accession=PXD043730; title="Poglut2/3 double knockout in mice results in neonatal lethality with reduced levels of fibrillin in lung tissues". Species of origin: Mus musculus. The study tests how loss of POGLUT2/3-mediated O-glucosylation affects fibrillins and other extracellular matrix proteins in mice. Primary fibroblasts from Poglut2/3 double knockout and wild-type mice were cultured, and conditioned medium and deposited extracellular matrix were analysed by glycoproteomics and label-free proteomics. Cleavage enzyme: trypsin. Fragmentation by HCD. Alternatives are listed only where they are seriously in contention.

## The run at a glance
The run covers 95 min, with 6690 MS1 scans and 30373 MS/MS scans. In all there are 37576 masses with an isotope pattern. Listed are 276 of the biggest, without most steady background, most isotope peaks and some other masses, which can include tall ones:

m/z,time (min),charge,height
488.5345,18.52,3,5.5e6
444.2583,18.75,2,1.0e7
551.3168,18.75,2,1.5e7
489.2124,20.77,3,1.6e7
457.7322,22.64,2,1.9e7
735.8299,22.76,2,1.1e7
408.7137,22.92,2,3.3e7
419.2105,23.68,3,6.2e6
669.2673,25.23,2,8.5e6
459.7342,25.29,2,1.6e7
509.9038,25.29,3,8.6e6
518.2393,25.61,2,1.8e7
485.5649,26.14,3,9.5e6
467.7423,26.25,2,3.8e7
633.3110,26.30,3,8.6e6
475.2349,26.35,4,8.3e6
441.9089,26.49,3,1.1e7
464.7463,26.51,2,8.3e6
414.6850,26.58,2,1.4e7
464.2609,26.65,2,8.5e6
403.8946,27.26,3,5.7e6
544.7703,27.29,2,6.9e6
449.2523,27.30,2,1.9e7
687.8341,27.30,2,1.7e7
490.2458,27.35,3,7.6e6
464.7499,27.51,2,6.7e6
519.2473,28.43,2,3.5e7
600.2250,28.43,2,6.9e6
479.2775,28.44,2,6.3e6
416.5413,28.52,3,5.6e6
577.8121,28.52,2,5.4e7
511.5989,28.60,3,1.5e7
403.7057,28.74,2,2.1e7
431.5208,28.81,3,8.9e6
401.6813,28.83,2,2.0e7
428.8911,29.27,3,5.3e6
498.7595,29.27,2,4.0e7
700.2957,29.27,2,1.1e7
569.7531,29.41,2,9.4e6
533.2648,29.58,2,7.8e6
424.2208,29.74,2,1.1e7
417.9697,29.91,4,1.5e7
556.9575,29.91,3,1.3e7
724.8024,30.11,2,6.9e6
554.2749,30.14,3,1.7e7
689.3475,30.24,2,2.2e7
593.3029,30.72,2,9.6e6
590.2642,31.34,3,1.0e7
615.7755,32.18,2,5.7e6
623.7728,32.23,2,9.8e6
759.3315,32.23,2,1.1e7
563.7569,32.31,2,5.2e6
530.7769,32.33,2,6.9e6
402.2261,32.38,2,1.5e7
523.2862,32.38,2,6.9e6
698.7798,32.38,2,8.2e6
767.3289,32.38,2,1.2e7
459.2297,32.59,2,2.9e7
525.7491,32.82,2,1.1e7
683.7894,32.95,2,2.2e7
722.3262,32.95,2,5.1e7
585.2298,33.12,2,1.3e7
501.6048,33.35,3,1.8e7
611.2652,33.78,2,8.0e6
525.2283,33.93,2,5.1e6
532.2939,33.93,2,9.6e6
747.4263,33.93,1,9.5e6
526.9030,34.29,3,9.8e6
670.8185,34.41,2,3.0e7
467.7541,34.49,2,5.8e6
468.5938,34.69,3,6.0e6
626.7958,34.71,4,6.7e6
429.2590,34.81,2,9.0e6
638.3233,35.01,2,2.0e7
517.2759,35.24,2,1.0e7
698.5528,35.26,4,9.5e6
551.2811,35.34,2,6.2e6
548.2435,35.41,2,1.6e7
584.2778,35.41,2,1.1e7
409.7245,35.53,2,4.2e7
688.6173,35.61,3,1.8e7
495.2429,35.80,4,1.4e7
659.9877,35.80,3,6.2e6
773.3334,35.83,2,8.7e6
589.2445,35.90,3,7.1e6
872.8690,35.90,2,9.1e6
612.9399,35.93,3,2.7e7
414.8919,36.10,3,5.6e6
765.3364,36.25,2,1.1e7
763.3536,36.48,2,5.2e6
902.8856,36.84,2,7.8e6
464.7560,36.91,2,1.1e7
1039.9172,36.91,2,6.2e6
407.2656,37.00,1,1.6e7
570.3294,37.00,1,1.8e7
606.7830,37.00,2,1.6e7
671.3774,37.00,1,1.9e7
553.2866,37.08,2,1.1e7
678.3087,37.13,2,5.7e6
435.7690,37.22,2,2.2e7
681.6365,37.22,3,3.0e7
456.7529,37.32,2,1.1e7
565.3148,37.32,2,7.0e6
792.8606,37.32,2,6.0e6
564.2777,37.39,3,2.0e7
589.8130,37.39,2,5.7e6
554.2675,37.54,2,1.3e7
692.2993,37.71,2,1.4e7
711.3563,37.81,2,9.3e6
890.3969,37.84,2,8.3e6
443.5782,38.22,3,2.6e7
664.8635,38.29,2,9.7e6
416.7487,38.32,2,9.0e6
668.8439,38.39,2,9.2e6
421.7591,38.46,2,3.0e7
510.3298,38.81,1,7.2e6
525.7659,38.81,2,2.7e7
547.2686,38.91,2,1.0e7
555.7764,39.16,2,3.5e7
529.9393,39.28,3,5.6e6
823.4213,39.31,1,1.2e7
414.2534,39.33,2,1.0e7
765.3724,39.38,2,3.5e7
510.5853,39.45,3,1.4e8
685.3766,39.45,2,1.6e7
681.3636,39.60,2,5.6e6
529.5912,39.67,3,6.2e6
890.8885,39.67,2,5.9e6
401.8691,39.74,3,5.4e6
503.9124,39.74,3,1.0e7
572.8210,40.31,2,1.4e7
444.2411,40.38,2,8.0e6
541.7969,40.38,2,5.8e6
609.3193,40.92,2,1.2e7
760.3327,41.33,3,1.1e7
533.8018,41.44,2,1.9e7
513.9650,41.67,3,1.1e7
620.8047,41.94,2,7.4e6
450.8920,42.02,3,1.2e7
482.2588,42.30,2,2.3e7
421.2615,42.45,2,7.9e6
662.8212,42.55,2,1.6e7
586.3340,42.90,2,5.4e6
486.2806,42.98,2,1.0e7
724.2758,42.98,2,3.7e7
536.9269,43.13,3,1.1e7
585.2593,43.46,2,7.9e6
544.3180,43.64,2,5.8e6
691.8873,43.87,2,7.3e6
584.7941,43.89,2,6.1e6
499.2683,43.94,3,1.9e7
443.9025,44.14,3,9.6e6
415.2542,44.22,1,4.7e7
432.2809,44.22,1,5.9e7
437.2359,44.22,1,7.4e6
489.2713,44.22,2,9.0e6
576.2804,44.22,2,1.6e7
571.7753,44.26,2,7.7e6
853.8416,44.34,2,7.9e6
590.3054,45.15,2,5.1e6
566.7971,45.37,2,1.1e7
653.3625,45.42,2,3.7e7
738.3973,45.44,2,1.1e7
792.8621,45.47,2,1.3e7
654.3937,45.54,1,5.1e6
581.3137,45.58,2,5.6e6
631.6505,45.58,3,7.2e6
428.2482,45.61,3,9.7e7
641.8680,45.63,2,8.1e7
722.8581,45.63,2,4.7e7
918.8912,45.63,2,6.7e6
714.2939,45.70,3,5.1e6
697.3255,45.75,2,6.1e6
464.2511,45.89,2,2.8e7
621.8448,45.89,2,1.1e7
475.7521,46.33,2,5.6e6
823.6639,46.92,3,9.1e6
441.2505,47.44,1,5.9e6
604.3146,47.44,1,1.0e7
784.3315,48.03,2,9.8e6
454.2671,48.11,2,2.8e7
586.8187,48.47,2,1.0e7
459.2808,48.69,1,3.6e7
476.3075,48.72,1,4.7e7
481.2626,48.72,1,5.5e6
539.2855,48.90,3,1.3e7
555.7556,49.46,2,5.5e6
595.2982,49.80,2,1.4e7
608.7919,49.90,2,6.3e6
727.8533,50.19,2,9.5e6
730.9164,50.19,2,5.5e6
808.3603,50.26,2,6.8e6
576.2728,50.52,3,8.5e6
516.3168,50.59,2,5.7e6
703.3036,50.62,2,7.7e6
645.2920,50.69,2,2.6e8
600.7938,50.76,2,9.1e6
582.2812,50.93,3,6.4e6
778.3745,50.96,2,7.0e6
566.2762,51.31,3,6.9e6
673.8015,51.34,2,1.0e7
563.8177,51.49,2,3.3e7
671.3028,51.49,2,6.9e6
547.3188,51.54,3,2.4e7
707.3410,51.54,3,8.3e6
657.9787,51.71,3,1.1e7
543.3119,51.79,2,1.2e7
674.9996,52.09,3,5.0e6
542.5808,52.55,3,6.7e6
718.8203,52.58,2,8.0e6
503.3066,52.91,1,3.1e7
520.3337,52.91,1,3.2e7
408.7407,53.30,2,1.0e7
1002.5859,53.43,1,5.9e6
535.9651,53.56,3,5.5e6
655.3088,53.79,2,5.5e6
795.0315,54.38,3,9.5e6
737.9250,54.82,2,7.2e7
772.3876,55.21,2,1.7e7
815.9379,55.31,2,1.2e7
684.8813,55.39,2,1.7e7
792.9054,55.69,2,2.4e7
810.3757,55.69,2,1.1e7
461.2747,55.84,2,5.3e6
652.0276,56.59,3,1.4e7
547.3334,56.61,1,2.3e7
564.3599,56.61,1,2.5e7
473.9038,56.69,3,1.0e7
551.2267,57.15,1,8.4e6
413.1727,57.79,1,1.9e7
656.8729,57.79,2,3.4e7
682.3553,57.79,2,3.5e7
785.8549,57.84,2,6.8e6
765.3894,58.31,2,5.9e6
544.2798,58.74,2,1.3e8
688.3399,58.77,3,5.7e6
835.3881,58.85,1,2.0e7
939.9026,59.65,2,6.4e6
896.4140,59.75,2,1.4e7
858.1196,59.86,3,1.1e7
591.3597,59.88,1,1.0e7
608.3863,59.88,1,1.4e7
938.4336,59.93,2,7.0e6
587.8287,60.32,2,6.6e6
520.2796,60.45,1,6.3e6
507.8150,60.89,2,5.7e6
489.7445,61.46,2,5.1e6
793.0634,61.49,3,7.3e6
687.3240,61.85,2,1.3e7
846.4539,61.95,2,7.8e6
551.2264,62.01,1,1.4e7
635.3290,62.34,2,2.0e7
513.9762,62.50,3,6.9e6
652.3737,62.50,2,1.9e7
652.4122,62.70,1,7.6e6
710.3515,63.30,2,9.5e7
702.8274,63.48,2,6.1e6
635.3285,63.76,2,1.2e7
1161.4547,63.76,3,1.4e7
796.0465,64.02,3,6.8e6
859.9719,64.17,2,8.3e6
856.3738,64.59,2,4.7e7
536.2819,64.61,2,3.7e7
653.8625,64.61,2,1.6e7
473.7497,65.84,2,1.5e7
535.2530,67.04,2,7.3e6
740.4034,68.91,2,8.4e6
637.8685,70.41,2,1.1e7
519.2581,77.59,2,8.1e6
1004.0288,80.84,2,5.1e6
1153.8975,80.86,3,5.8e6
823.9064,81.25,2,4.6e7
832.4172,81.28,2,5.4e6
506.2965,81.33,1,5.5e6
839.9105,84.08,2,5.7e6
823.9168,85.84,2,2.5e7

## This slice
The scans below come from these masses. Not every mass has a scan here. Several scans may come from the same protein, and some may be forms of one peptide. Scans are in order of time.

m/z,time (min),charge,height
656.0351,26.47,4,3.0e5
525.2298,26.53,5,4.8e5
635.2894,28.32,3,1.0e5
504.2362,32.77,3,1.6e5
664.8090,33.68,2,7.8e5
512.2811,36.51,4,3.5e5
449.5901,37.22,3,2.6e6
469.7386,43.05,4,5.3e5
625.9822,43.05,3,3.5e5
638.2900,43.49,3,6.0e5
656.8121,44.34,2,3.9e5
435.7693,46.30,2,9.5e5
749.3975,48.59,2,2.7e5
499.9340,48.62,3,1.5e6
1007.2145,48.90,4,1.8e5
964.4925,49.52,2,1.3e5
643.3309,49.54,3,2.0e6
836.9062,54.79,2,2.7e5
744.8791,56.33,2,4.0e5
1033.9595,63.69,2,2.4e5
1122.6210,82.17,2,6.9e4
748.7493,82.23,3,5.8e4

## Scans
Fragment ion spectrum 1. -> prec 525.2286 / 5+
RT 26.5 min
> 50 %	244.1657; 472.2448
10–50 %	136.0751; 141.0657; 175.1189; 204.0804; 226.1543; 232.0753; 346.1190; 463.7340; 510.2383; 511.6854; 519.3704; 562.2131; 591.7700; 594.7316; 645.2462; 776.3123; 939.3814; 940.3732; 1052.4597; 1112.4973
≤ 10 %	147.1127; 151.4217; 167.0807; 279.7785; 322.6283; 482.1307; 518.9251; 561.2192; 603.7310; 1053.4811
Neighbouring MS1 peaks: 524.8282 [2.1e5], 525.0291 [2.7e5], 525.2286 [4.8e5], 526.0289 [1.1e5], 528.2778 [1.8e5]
Identified fragments:
mz,ion
147.1127,y1 +K
244.1657,y2 +P
510.2383,y10++
591.7700,y11++ +Y
232.0753,b2 +C[Carbamidomethyl]A
346.1190,b3 +N
511.6854,b9++
562.2131,b10++ +T
226.1543,y2-H2O
603.7310,b11-H2O++
204.0804,a2
136.0751,imm(Y)
Rank 1: C[Carbamidomethyl]ANSC[Carbamidomethyl]EKGDTTTLYSQGGHGHDPK picked at isotope +2 (moderate, 80%) or C[Carbamidomethyl]AN[Deamidated]SC[Carbamidomethyl]EKGDTTTLYSQGGHGHDPK picked at isotope +1 (very weak, 10%)
Deamidation and a 13C precursor both add about 1 Da.

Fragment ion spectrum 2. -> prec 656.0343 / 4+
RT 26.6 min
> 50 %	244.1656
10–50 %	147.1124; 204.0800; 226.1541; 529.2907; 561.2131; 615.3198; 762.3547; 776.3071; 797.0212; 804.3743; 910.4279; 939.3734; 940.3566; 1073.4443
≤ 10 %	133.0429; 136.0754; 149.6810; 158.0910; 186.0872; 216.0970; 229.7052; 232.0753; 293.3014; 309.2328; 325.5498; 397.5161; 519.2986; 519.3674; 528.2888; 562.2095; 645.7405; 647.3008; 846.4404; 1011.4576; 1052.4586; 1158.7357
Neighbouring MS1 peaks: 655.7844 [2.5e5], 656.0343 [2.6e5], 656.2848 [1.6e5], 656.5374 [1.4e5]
Identified fragments:
mz,ion
147.1124,y1 +K
244.1656,y2 +P
804.3743,y8
797.0212,y22+++
232.0753,b2 +C[Carbamidomethyl]A
562.2095,b10++
226.1541,y2-H2O
133.0429,a1
204.0800,a2
158.0910,internal-AN-CO
186.0872,internal-AN
216.0970,internal-SQ
136.0754,imm(Y)
Rank 1: C[Carbamidomethyl]ANSC[Carbamidomethyl]EKGDTTTLYSQGGHGHDPK picked at isotope +1 (weak, 50%) or C[Carbamidomethyl]AN[Deamidated]SC[Carbamidomethyl]EKGDTTTLYSQGGHGHDPK (very weak, 10%)
Deamidation and a 13C precursor both add about 1 Da.

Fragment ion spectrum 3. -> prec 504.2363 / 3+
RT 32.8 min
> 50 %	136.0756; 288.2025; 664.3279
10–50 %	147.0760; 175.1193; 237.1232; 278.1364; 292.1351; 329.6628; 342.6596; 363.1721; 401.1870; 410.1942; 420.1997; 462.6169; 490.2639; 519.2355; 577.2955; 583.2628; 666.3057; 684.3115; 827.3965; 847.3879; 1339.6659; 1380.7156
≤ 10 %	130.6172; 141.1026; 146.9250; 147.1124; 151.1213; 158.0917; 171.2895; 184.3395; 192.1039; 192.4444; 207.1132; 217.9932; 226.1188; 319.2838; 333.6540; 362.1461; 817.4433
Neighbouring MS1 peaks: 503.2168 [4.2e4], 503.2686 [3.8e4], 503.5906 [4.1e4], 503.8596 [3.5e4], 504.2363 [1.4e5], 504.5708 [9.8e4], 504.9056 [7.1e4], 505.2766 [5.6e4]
Identified fragments:
mz,ion
175.1193,y1 +R
288.2025,y2 +I
490.2639,y4 +SD
577.2955,y5 +S
664.3279,y6 +S
827.3965,y7 +Y
226.1188,b3 +PAG
420.1997,b5 +HG
583.2628,b6 +Y
292.1351,b6++
684.3115,b7 +T
342.6596,b7++
158.0917,y1-NH3
237.1232,y4-NH3++
666.3057,b7-H2O
333.6540,b7-H2O++
141.1026,a2
136.0756,imm(Y)
Rank 1: PAGHGYTYSSSDIR (very strong, 99%)

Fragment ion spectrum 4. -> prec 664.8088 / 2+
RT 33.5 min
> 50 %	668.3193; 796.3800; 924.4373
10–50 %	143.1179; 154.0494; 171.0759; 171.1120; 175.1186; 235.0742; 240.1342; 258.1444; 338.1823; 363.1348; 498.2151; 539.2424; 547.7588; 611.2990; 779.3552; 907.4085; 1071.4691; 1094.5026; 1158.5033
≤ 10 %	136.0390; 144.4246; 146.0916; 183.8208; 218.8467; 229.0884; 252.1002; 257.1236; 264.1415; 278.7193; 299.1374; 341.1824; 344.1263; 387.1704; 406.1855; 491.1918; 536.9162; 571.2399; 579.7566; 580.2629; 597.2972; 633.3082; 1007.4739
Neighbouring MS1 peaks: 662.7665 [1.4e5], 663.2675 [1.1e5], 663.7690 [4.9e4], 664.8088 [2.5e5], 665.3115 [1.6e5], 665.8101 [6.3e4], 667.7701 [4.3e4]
Identified fragments:
mz,ion
175.1186,y1 +R
338.1823,y2 +Y
498.2151,y3 +C[Carbamidomethyl]
611.2990,y4 +L
668.3193,y5 +G
796.3800,y6 +Q
924.4373,y7 +Q
1071.4691,y8 +M[Oxidation]
1158.5033,y9 +S
579.7566,y9++
171.1120,b2 +AV
258.1444,b3 +S
779.3552,y6-NH3
907.4085,y7-NH3
1007.4739,y8-CH4SO
1094.5026,y9-CH4SO
547.7588,y9-CH4SO++
571.2399,y9-NH3++
240.1342,b3-H2O
341.1824,b4-CH4SO
387.1704,b4-H2O
597.2972,b6-CH4SO
143.1179,a2
235.0742,internal-SM[Oxidation]
257.1236,internal-QQ
363.1348,internal-SM[Oxidation]Q
491.1918,internal-SM[Oxidation]QQ
580.2629,y9++ iso1
Rank 1: AVSM[Oxidation]QQGLC[Carbamidomethyl]YR (very strong, 99%)

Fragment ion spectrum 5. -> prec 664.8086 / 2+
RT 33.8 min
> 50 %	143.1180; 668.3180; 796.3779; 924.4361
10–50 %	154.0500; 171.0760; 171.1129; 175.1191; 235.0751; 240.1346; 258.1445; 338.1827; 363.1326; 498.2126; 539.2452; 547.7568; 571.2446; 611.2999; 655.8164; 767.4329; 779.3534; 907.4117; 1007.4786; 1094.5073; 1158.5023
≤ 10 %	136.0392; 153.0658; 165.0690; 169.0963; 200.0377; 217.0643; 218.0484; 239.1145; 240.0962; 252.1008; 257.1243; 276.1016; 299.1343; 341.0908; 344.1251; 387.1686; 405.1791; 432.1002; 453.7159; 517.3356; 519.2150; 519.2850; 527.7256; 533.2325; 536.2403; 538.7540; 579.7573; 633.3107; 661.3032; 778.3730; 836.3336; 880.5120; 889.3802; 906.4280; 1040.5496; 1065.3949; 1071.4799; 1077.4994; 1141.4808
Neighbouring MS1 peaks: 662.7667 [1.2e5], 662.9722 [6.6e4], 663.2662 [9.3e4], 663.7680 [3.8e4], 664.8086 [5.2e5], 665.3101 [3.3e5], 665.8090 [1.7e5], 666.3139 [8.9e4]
Same precursor as scan 4 and at about the same time. The peaks in common include scan 4's y3, y4, y5, y6, y7, y8, y9 and y9++.
Identified fragments:
mz,ion
175.1191,y1 +R
338.1827,y2 +Y
498.2126,y3 +C[Carbamidomethyl]
611.2999,y4 +L
668.3180,y5 +G
796.3779,y6 +Q
924.4361,y7 +Q
1071.4799,y8 +M[Oxidation]
536.2403,y8++
1158.5023,y9 +S
579.7573,y9++
171.1129,b2 +AV
258.1445,b3 +S
405.1791,b4 +M[Oxidation]
661.3032,b6 +QQ
779.3534,y6-NH3
907.4117,y7-NH3
1007.4786,y8-CH4SO
527.7256,y8-NH3++
1094.5073,y9-CH4SO
1141.4808,y9-NH3
547.7568,y9-CH4SO++
571.2446,y9-NH3++
240.1346,b3-H2O
387.1686,b4-H2O
143.1180,a2
217.0643,internal-SM[Oxidation]-H2O
235.0751,internal-SM[Oxidation]
257.1243,internal-QQ
276.1016,internal-M[Oxidation]Q
363.1326,internal-SM[Oxidation]Q
Rank 1: AVSM[Oxidation]QQGLC[Carbamidomethyl]YR (very strong, 99%)

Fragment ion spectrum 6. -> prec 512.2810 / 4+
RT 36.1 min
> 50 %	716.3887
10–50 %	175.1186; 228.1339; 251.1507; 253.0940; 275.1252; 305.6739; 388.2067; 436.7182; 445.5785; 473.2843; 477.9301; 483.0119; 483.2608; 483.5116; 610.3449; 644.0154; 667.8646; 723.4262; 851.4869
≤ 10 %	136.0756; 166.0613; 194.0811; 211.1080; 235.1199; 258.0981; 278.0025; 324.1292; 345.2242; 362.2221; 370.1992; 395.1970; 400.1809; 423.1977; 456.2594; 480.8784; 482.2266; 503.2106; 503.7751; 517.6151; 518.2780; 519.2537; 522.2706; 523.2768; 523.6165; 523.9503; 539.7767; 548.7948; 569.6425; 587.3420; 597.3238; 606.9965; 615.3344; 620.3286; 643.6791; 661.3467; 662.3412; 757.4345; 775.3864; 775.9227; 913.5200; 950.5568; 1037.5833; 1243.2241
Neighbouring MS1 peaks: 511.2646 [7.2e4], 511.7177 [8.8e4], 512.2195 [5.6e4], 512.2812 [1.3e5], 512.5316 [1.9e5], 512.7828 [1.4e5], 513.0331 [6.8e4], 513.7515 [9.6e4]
Identified fragments:
mz,ion
175.1186,y1 +R
345.2242,y3 +VA
473.2843,y4 +Q
610.3449,y5 +H
305.6739,y5++
723.4262,y6 +I
362.2221,y6++
851.4869,y7 +Q
950.5568,y8 +V
1037.5833,y9 +S
667.8646,y12++ +PEA
445.5785,y12+++
716.3887,y13++ +P
477.9301,y13+++
523.6165,y14+++ +H
606.9965,y16+++ +IH
228.1339,b2 +VQ
615.3344,b5 +IHH
662.3412,b12++
456.2594,y4-NH3
775.9227,y14-H2O++
211.1080,b2-NH3
597.3238,b5-H2O
539.7767,b10-H2O++
587.3420,a5
235.1199,internal-HP
251.1507,internal-IH
275.1252,internal-HH
388.2067,internal-IHH
482.2266,internal-PPEAS
523.9503,y14+++ iso1
Rank 1: VQIHHPPEASVQIHQVAR (very strong, 99%)

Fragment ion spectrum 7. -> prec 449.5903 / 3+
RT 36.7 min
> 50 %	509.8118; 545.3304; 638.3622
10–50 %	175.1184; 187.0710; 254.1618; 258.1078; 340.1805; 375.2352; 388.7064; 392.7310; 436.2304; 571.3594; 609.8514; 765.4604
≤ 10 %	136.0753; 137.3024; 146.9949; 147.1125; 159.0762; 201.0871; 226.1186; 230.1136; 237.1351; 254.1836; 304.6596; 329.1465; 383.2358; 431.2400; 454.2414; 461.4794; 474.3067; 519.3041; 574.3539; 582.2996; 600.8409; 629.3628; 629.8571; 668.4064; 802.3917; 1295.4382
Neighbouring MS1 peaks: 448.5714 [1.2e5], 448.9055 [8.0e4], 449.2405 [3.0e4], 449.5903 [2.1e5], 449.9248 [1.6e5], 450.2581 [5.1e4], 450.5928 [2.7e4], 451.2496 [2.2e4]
Identified fragments:
mz,ion
175.1184,y1 +R
375.2352,y3 +LS
474.3067,y4 +V
571.3594,y5 +P
668.4064,y6 +P
765.4604,y7 +P
383.2358,y7++
509.8118,y9++ +PR
545.3304,y10++ +A
609.8514,y11++ +E
638.3622,y12++ +G
258.1078,b3 +AGE
329.1465,b4 +A
582.2996,b6 +PR
340.1805,b7++ +P
388.7064,b8++ +P
600.8409,y11-H2O++
629.3628,y12-H2O++
629.8571,y12-NH3++
230.1136,a3
159.0762,internal-GE-CO
187.0710,internal-GE
201.0871,internal-EA
254.1618,internal-PR
454.2414,internal-EAPR
Rank 1: AGEAPRPPPVLSR (very strong, 99%)

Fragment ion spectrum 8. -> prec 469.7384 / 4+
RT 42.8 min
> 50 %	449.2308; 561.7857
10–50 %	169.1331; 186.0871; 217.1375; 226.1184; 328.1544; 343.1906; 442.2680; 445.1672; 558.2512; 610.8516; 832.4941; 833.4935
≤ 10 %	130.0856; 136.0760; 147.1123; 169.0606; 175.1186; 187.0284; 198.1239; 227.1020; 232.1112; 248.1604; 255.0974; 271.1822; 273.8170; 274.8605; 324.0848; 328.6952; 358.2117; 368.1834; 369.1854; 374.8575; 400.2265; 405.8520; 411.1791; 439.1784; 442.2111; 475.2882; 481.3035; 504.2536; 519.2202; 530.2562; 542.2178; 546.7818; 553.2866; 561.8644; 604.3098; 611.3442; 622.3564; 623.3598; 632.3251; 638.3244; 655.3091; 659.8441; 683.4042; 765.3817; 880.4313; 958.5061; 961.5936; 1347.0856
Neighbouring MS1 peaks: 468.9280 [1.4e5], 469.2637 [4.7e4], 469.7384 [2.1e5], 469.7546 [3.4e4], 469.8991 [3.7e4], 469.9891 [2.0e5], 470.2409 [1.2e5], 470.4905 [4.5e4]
Identified fragments:
mz,ion
175.1186,y1 +R
400.2265,y4 +PAG
343.1906,y6++ +RE
449.2308,y8++ +PD
561.7857,y10++ +PQ
374.8575,y10+++
659.8441,y12++ +PV
445.1672,b3 +FC[Carbamidomethyl]H
558.2512,b4 +L
655.3091,b5 +P
328.1544,b5++
880.4313,y8-NH3
504.2536,y9-H2O++
530.2562,b9-NH3++
198.1239,internal-PQ-CO
226.1184,internal-PQ
227.1020,internal-EP
369.1854,internal-PDR
411.1791,internal-C[Carbamidomethyl]HL
Rank 1: FC[Carbamidomethyl]HLPVPQPDREPAGR (very strong, 99%)

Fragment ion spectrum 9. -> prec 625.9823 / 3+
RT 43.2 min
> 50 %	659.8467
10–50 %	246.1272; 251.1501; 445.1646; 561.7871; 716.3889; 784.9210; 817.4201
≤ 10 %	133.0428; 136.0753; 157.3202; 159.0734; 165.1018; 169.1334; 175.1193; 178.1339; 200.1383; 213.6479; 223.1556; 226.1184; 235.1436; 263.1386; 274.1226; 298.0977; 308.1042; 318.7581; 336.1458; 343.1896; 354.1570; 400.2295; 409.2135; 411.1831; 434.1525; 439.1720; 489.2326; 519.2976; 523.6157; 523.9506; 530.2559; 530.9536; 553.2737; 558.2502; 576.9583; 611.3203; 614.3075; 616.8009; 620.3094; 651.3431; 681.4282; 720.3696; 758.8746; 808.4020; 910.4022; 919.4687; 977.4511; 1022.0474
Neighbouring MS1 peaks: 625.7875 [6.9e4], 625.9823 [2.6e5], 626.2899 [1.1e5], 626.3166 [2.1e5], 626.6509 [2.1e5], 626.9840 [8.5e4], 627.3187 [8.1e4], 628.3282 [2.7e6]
Same neutral mass as scan 8, at another charge and at about the same time. The peaks in common include scan 8's b3, b4, y1, y4, y6++, y10++ and y12++.
Identified fragments:
mz,ion
175.1193,y1 +R
400.2295,y4 +PAG
343.1896,y6++ +RE
561.7871,y10++
611.3203,y11++ +V
659.8467,y12++ +P
716.3889,y13++ +L
784.9210,y14++ +H
523.6157,y14+++
576.9583,y15+++ +C[Carbamidomethyl]
308.1042,b2 +FC[Carbamidomethyl]
445.1646,b3 +H
558.2502,b4 +L
553.2737,y10-NH3++
530.2559,b9-NH3++
620.3094,prec-NH3+++
223.1556,internal-HL-CO
226.1184,internal-PQ
251.1501,internal-HL
298.0977,internal-C[Carbamidomethyl]H
411.1831,internal-C[Carbamidomethyl]HL
133.0428,imm(C(cam))
523.9506,y14+++ iso1
Rank 1: FC[Carbamidomethyl]HLPVPQPDREPAGR (very strong, 99%)

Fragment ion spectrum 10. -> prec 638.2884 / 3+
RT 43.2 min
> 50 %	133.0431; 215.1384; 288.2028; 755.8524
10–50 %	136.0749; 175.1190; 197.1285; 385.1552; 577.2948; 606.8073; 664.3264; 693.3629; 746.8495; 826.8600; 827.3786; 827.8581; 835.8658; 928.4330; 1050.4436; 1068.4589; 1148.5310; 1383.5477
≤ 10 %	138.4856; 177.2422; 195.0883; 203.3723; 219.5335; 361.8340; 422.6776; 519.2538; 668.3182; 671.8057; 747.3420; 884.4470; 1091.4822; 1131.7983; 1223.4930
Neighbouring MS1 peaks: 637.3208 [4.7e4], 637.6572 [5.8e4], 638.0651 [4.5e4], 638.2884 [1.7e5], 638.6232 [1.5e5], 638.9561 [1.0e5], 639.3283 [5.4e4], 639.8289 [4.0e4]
Against scan 3, the neutral mass is about 402.16 Da heavier. Shared peaks include that scan's y1, y2, y5 and y6.
Identified fragments:
mz,ion
175.1190,y1 +R
288.2028,y2 +I
577.2948,y5 +SSD
664.3264,y6 +S
928.4330,y8 +TY
1148.5310,y10 +GY
671.8057,y12++ +GH
755.8524,y14++ +PA
835.8658,y15++ +C[Carbamidomethyl]
746.8495,y14-H2O++
747.3420,y14-NH3++
826.8600,y15-H2O++
385.1552,b3-H2O
1068.4589,b10-H2O
215.1384,a2
195.0883,internal-GH
133.0431,imm(C(cam))
136.0749,imm(Y)
Rank 1: EIC[Carbamidomethyl]PAGHGYTYSSSDIR (very strong, 99%)

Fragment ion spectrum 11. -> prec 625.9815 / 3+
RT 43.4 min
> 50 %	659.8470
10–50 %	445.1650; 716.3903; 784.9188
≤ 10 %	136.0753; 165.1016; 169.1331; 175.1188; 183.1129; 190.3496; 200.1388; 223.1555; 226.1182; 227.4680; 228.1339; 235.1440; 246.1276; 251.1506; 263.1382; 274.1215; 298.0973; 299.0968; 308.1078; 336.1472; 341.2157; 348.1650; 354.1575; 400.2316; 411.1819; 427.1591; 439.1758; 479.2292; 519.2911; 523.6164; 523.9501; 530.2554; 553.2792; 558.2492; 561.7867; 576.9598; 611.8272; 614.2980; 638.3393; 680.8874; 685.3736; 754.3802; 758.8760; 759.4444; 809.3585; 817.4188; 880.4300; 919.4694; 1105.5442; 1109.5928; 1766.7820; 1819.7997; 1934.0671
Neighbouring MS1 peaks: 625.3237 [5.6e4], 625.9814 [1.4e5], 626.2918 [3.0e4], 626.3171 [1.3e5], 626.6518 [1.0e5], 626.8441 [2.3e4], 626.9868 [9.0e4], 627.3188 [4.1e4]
Same neutral mass as scan 8, in a different charge state. Shared peaks include scan 8's b3, b4, y1, y4, y10++ and y12++.
Identified fragments:
mz,ion
175.1188,y1 +R
400.2316,y4 +PAG
685.3736,y6 +RE
561.7867,y10++
659.8470,y12++ +PV
716.3903,y13++ +L
784.9188,y14++ +H
523.6164,y14+++
576.9598,y15+++ +C[Carbamidomethyl]
308.1078,b2 +FC[Carbamidomethyl]
445.1650,b3 +H
558.2492,b4 +L
880.4300,y8-NH3
1105.5442,y10-NH3
553.2792,y10-NH3++
427.1591,b3-H2O
530.2554,b9-NH3++
223.1555,internal-HL-CO
226.1182,internal-PQ
251.1506,internal-HL
298.0973,internal-C[Carbamidomethyl]H
411.1819,internal-C[Carbamidomethyl]HL
519.2911,internal-PVPQP
523.9501,y14+++ iso1
Rank 1: FC[Carbamidomethyl]HLPVPQPDREPAGR (strong, 90%)

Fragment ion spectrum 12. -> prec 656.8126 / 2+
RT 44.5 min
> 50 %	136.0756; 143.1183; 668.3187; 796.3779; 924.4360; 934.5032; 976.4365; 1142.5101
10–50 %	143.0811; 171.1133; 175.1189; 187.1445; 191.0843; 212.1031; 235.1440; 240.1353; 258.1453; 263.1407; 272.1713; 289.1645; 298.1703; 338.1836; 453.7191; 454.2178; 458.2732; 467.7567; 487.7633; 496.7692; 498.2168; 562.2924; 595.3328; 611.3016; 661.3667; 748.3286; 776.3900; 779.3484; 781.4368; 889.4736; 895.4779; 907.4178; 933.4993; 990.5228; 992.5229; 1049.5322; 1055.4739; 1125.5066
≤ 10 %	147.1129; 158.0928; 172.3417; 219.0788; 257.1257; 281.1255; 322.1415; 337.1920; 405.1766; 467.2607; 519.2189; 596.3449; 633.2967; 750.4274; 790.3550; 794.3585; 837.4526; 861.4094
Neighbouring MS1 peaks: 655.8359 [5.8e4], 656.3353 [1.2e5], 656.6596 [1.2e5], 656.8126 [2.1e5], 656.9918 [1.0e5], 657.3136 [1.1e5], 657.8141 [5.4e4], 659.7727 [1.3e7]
Compared with scan 5, this peptide measures about 15.99 Da lighter. The peaks in common include that scan's b3, y1, y2, y3, y4, y5, y6 and y7. Shifted by that mass: that scan's y8 to 1055.4739, y9 to 1142.5101.
Identified fragments:
mz,ion
175.1189,y1 +R
338.1836,y2 +Y
498.2168,y3 +C[Carbamidomethyl]
611.3016,y4 +L
668.3187,y5 +G
796.3779,y6 +Q
924.4360,y7 +Q
1055.4739,y8 +M
1142.5101,y9 +S
171.1133,b2 +AV
258.1453,b3 +S
158.0928,y1-NH3
779.3484,y6-NH3
907.4178,y7-NH3
240.1353,b3-H2O
143.1183,a2
191.0843,internal-SM-CO
219.0788,internal-SM
257.1257,internal-QQ
136.0756,imm(Y)
Rank 1: AVSMQQGLC[Carbamidomethyl]YR (very strong, 99%)
Apparently also in the isolation window: FRAEEDIDPNSVHSVPR, 3+, precursor 656.66. Ions: y2 272.1713, y4 458.2732, y5 595.3328, b5 633.2967, b6 748.3286, y7 781.4368, b7 861.4094, y8 895.4779, b8 976.4365, y9 992.5229

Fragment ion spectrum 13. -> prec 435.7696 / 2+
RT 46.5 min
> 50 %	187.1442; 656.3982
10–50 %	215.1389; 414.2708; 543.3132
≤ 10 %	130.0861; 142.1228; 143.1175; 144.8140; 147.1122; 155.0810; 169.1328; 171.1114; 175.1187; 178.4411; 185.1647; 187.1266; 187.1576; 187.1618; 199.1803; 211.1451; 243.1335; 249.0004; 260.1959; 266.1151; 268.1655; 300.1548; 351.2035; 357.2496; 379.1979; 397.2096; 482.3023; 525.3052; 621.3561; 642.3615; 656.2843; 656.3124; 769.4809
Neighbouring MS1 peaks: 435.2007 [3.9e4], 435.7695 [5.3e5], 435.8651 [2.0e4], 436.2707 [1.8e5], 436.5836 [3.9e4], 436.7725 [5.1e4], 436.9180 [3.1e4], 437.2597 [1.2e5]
Identified fragments:
mz,ion
147.1122,y1 +K
260.1959,y2 +L
357.2496,y3 +P
414.2708,y4 +G
543.3132,y5 +E
656.3982,y6 +L
769.4809,y7 +L
215.1389,b2 +TL
130.0861,y1-NH3
525.3052,y5-H2O
187.1442,a2
155.0810,internal-GP
211.1451,internal-PL
243.1335,internal-LE
268.1655,internal-GPL
300.1548,internal-LEG
397.2096,internal-LEGP
Rank 1: TLLEGPLK (very strong, 99%)

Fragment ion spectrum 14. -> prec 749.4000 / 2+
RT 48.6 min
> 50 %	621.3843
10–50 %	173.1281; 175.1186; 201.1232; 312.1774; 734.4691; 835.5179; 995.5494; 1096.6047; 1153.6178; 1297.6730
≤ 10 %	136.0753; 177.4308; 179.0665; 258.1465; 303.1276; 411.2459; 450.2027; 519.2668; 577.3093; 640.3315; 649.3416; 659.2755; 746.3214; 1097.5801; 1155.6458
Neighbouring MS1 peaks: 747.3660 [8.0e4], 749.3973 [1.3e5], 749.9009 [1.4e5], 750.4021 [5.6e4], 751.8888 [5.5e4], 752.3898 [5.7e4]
Identified fragments:
mz,ion
175.1186,y1 +R
312.1774,y2 +H
411.2459,y3 +V
621.3843,y5 +PL
734.4691,y6 +L
835.5179,y7 +T
995.5494,y8 +C[Carbamidomethyl]
1096.6047,y9 +T
1153.6178,y10 +G
577.3093,y10++
1297.6730,y12 +GS
649.3416,y12++
201.1232,b2 +SL
258.1465,b3 +G
640.3315,y12-H2O++
746.3214,b8-H2O
173.1281,a2
Rank 1: SLGSGTC[Carbamidomethyl]TLPLVHR (very strong, 99%)

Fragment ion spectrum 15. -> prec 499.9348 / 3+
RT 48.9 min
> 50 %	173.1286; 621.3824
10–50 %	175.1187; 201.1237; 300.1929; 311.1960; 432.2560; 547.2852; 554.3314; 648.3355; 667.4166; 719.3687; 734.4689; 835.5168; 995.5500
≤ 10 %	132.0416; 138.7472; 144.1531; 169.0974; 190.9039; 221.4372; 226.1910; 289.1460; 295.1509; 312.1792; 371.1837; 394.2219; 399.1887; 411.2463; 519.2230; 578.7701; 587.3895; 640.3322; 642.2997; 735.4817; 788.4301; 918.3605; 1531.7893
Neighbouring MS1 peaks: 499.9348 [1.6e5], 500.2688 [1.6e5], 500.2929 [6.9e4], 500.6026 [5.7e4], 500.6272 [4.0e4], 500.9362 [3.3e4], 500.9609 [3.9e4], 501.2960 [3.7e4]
Same neutral mass as scan 14, at another charge and at about the same time. Shared peaks include that scan's b2, y1, y2, y3, y5, y6, y7 and y8.
Identified fragments:
mz,ion
175.1187,y1 +R
312.1792,y2 +H
411.2463,y3 +V
621.3824,y5 +PL
311.1960,y5++
734.4689,y6 +L
835.5168,y7 +T
995.5500,y8 +C[Carbamidomethyl]
201.1237,b2 +SL
295.1509,y2-NH3
394.2219,y3-NH3
640.3322,y12-H2O++
173.1286,a2
Rank 1: SLGSGTC[Carbamidomethyl]TLPLVHR (very strong, 99%)

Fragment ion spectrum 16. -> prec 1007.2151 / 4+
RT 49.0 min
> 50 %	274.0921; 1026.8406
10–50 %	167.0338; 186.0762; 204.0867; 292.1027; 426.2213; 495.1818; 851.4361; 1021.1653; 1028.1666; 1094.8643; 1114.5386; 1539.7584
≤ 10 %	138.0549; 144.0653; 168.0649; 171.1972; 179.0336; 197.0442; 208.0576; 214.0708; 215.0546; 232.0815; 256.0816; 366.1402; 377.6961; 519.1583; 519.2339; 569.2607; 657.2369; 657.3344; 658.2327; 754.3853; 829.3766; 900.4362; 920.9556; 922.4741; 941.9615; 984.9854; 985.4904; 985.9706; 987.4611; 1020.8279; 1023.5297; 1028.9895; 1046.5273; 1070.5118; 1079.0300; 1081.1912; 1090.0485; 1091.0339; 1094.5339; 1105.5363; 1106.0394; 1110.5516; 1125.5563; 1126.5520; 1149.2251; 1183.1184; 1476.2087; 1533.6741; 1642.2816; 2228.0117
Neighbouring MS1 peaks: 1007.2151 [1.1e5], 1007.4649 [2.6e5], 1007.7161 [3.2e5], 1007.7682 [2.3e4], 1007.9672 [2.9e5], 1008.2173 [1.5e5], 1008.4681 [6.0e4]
Identified fragments: no assignments
Rank 1: unassigned

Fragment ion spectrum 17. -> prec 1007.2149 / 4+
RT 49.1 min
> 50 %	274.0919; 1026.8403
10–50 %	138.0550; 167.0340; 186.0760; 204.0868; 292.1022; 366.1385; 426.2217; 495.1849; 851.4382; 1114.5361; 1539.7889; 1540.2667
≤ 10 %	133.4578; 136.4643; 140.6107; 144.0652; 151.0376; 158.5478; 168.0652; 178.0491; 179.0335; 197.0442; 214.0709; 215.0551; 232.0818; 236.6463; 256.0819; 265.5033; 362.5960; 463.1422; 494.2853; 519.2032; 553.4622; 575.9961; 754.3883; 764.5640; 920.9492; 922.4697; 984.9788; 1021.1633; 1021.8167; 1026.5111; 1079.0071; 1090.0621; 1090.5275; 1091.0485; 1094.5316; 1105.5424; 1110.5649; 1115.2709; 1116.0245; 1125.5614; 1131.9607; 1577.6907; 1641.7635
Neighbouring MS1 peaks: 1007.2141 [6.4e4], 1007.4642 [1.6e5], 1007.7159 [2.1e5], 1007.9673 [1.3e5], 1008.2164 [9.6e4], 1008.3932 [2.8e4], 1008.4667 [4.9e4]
Identified fragments: no assignments
Rank 1: not identified

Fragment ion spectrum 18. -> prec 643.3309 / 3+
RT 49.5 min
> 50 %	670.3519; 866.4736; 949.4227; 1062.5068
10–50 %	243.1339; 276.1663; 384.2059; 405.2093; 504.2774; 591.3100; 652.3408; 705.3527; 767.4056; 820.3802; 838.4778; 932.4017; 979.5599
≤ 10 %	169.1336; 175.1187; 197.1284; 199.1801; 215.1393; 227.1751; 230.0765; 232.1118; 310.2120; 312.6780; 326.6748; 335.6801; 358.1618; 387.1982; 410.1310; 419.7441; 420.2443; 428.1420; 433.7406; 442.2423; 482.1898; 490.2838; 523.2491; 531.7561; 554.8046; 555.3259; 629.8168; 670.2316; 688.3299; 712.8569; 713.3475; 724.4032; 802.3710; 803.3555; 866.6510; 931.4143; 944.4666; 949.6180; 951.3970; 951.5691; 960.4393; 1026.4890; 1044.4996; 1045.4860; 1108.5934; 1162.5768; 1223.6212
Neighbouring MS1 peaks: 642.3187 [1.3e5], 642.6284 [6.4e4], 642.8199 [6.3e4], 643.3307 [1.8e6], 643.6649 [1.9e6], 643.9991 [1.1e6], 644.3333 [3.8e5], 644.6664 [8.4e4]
Identified fragments:
mz,ion
175.1187,y1 +R
276.1663,y2 +T
405.2093,y3 +E
504.2774,y4 +V
591.3100,y5 +S
705.3527,y6 +N
820.3802,y7 +D
949.4227,y8 +E
1062.5068,y9 +L
531.7561,y9++
629.8168,y11++ +PV
442.2423,b4
555.3259,b5 +L
670.3519,b6 +D
335.6801,b6++
767.4056,b7 +P
384.2059,b7++
866.4736,b8 +V
433.7406,b8++
979.5599,b9 +L
490.2838,b9++
1108.5934,b10 +E
554.8046,b10++
1223.6212,b11 +D
712.8569,b13++ +NS
387.1982,y3-H2O
688.3299,y6-NH3
802.3710,y7-H2O
803.3555,y7-NH3
931.4143,y8-H2O
932.4017,y8-NH3
1044.4996,y9-H2O
1045.4860,y9-NH3
523.2491,y9-NH3++
652.3408,b6-H2O
326.6748,b6-H2O++
838.4778,a8
951.5691,a9
169.1336,internal-PV-CO
197.1284,internal-PV
215.1393,internal-EL-CO
230.0765,internal-DN
243.1339,internal-EL
310.2120,internal-PVL
358.1618,internal-ELD
Rank 1: VRGELDPVLEDNSVETR (very strong, 99%)

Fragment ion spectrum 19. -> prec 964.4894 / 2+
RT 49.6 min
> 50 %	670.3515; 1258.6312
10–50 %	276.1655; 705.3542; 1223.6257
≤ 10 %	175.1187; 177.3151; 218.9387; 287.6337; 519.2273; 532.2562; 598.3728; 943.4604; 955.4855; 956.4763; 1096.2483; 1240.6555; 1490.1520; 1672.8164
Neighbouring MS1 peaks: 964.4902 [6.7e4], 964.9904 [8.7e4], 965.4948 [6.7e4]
The same neutral mass as scan 18, in a different charge state and at about the same time. Recurring here: that scan's b6, b11, y1, y2 and y6.
Identified fragments:
mz,ion
175.1187,y1 +R
276.1655,y2 +T
705.3542,y6
1258.6312,y11
1672.8164,y15
670.3515,b6
1223.6257,b11
955.4855,prec-H2O++
Rank 1: VRGELDPVLEDNSVETR (strong, 90%)

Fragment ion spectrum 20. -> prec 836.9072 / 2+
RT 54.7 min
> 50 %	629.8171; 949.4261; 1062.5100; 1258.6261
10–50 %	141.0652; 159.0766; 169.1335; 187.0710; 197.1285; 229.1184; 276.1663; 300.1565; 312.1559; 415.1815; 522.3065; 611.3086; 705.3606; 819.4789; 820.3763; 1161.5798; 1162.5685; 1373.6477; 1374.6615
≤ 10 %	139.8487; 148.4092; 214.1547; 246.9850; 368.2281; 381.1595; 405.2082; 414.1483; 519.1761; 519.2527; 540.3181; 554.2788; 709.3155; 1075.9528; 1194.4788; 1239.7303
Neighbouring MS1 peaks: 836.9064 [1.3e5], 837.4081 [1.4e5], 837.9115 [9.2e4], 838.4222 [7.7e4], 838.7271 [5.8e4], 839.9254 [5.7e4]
Against scan 19, this peptide measures about 255.16 Da lighter. Recurring here: scan 19's y2, y6 and y11. Moved by the same mass: that scan's b6 to 415.1815 (b4 here).
Identified fragments:
mz,ion
276.1663,y2 +TR
405.2082,y3 +E
705.3606,y6 +NSV
820.3763,y7 +D
949.4261,y8 +E
1062.5100,y9 +L
1161.5798,y10 +V
1258.6261,y11 +P
629.8171,y11++
1373.6477,y12 +D
187.0710,b2 +GE
300.1565,b3 +L
415.1815,b4 +D
611.3086,b6 +PV
159.0766,a2
169.1335,internal-PV-CO
197.1285,internal-PV
229.1184,internal-LD
312.1559,internal-DPV
554.2788,internal-PVLED
1374.6615,y12 iso1
Rank 1: GELDPVLEDNSVETR (very strong, 99%)

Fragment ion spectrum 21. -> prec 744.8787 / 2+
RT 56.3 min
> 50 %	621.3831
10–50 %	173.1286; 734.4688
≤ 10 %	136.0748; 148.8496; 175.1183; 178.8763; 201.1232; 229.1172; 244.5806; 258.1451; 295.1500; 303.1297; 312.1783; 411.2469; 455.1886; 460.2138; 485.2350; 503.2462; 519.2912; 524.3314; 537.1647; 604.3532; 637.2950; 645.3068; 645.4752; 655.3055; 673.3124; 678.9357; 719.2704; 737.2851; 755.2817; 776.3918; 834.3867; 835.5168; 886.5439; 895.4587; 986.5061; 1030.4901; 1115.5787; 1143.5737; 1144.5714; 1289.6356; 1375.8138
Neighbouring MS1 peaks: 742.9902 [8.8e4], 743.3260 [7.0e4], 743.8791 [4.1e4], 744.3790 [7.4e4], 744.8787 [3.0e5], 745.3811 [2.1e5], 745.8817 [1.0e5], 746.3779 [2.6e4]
Relative to scan 15, this peptide measures about 9.04 Da lighter. Shared peaks include scan 15's b2, y1, y2, y3, y5, y6 and y7. Moved by the same mass: scan 15's y8 to 986.5061.
Identified fragments:
mz,ion
175.1183,y1 +R
312.1783,y2 +H
411.2469,y3 +V
524.3314,y4 +L
621.3831,y5 +P
734.4688,y6 +L
835.5168,y7 +T
986.5061,y8 +C[Trioxidation]
1144.5714,y10 +GT
201.1232,b2 +SL
258.1451,b3 +G
503.2462,b6 +SGT
755.2817,b8 +C[Trioxidation]T
295.1500,y2-NH3
604.3532,y5-NH3
485.2350,b6-H2O
737.2851,b8-H2O
173.1286,a2
303.1297,internal-GSGT
Rank 1: SLGSGTC[Trioxidation]TLPLVHR (strong, 90%)

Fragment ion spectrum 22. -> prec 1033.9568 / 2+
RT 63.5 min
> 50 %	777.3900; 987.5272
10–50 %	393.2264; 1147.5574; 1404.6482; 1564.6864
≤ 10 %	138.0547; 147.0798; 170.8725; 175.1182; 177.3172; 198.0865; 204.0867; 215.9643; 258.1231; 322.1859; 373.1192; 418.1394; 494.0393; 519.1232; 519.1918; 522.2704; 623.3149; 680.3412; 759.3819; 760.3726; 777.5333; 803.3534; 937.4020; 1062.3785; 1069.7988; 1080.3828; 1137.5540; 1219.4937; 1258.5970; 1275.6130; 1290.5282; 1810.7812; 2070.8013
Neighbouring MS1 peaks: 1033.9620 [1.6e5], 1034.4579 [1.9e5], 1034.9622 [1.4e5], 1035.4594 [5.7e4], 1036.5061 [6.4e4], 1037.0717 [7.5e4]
Identified fragments:
mz,ion
175.1182,y1 +R
322.1859,y2 +F
393.2264,y3 +A
522.2704,y4 +E
623.3149,y5 +T
680.3412,y6 +G
777.3900,y7 +P
987.5272,y9 +PL
1147.5574,y10 +C[Carbamidomethyl]
1275.6130,y11 +Q
1404.6482,y12 +E
1564.6864,y13 +C[Carbamidomethyl]
258.1231,b2 +AW
1080.3828,b9
1290.5282,b11 +PL
759.3819,y7-H2O
760.3726,y7-NH3
1258.5970,y11-NH3
1062.3785,b9-H2O
418.1394,internal-C[Carbamidomethyl]EQ
Rank 1: AWGSTC[Carbamidomethyl]EQC[Carbamidomethyl]PLPGTEAFR (very strong, 99%)

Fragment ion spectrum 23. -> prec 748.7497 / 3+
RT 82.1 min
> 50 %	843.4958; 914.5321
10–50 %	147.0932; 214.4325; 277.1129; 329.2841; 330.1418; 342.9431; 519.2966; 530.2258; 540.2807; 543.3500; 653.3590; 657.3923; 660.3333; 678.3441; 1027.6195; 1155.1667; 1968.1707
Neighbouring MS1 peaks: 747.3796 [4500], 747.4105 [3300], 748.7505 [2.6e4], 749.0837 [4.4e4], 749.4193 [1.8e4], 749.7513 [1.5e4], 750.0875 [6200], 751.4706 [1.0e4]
Identified fragments:
mz,ion
543.3500,y5
657.3923,y6 +N
843.4958,y8 +SV
914.5321,y9 +A
1027.6195,y10 +L
678.3441,b6
660.3333,b6-H2O
330.1418,internal-SNQ
540.2807,internal-PLSNQ
653.3590,internal-PLSNQL
Rank 1: QSTFTLPLSNQLASVNPSLVK (strong, 90%)

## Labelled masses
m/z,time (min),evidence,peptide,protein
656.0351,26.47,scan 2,C[Carbamidomethyl]ANSC[Carbamidomethyl]EKGDTTTLYSQGGHGHDPK picked at isotope +1 (only a guess),"Ltbp2, if the peptide is right"
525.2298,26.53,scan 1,C[Carbamidomethyl]ANSC[Carbamidomethyl]EKGDTTTLYSQGGHGHDPK picked at isotope +2 (uncertain),Ltbp2
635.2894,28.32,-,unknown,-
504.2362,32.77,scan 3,PAGHGYTYSSSDIR,Ltbp2
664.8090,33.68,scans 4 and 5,AVSM[Oxidation]QQGLC[Carbamidomethyl]YR,Ltbp2
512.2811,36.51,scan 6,VQIHHPPEASVQIHQVAR,Ltbp2
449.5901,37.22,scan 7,AGEAPRPPPVLSR,Ltbp2
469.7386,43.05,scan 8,FC[Carbamidomethyl]HLPVPQPDREPAGR,Ltbp2
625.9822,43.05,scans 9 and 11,FC[Carbamidomethyl]HLPVPQPDREPAGR,Ltbp2
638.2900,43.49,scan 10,EIC[Carbamidomethyl]PAGHGYTYSSSDIR,Ltbp2
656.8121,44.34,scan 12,AVSMQQGLC[Carbamidomethyl]YR,Ltbp2
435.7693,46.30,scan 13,TLLEGPLK,Ltbp2
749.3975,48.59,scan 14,SLGSGTC[Carbamidomethyl]TLPLVHR,Ltbp2
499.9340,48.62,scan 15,SLGSGTC[Carbamidomethyl]TLPLVHR,Ltbp2
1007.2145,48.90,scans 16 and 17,unknown,-
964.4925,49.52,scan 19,VRGELDPVLEDNSVETR,Ltbp2
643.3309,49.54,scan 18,VRGELDPVLEDNSVETR,Ltbp2
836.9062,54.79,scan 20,GELDPVLEDNSVETR,Ltbp2
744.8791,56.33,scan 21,SLGSGTC[Trioxidation]TLPLVHR,Ltbp2
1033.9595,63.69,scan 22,AWGSTC[Carbamidomethyl]EQC[Carbamidomethyl]PLPGTEAFR,Ltbp2
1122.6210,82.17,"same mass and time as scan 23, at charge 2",QSTFTLPLSNQLASVNPSLVK,Ltbp2
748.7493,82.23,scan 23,QSTFTLPLSNQLASVNPSLVK,Ltbp2

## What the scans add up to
- Scans 1, 3, 4, 5, 6, 7, 8, 9, 10, 11, 12, 13, 14, 15, 18, 19, 20, 21, 22 and 23: 13 peptides of Latent-transforming growth factor beta-binding protein 2 (Ltbp2, O08999). These scans cover residues 354-377, 411-426, 432-495, 518-530, 653-677 and 691-725 of its 1813 residues. Scan 2 may belong here too.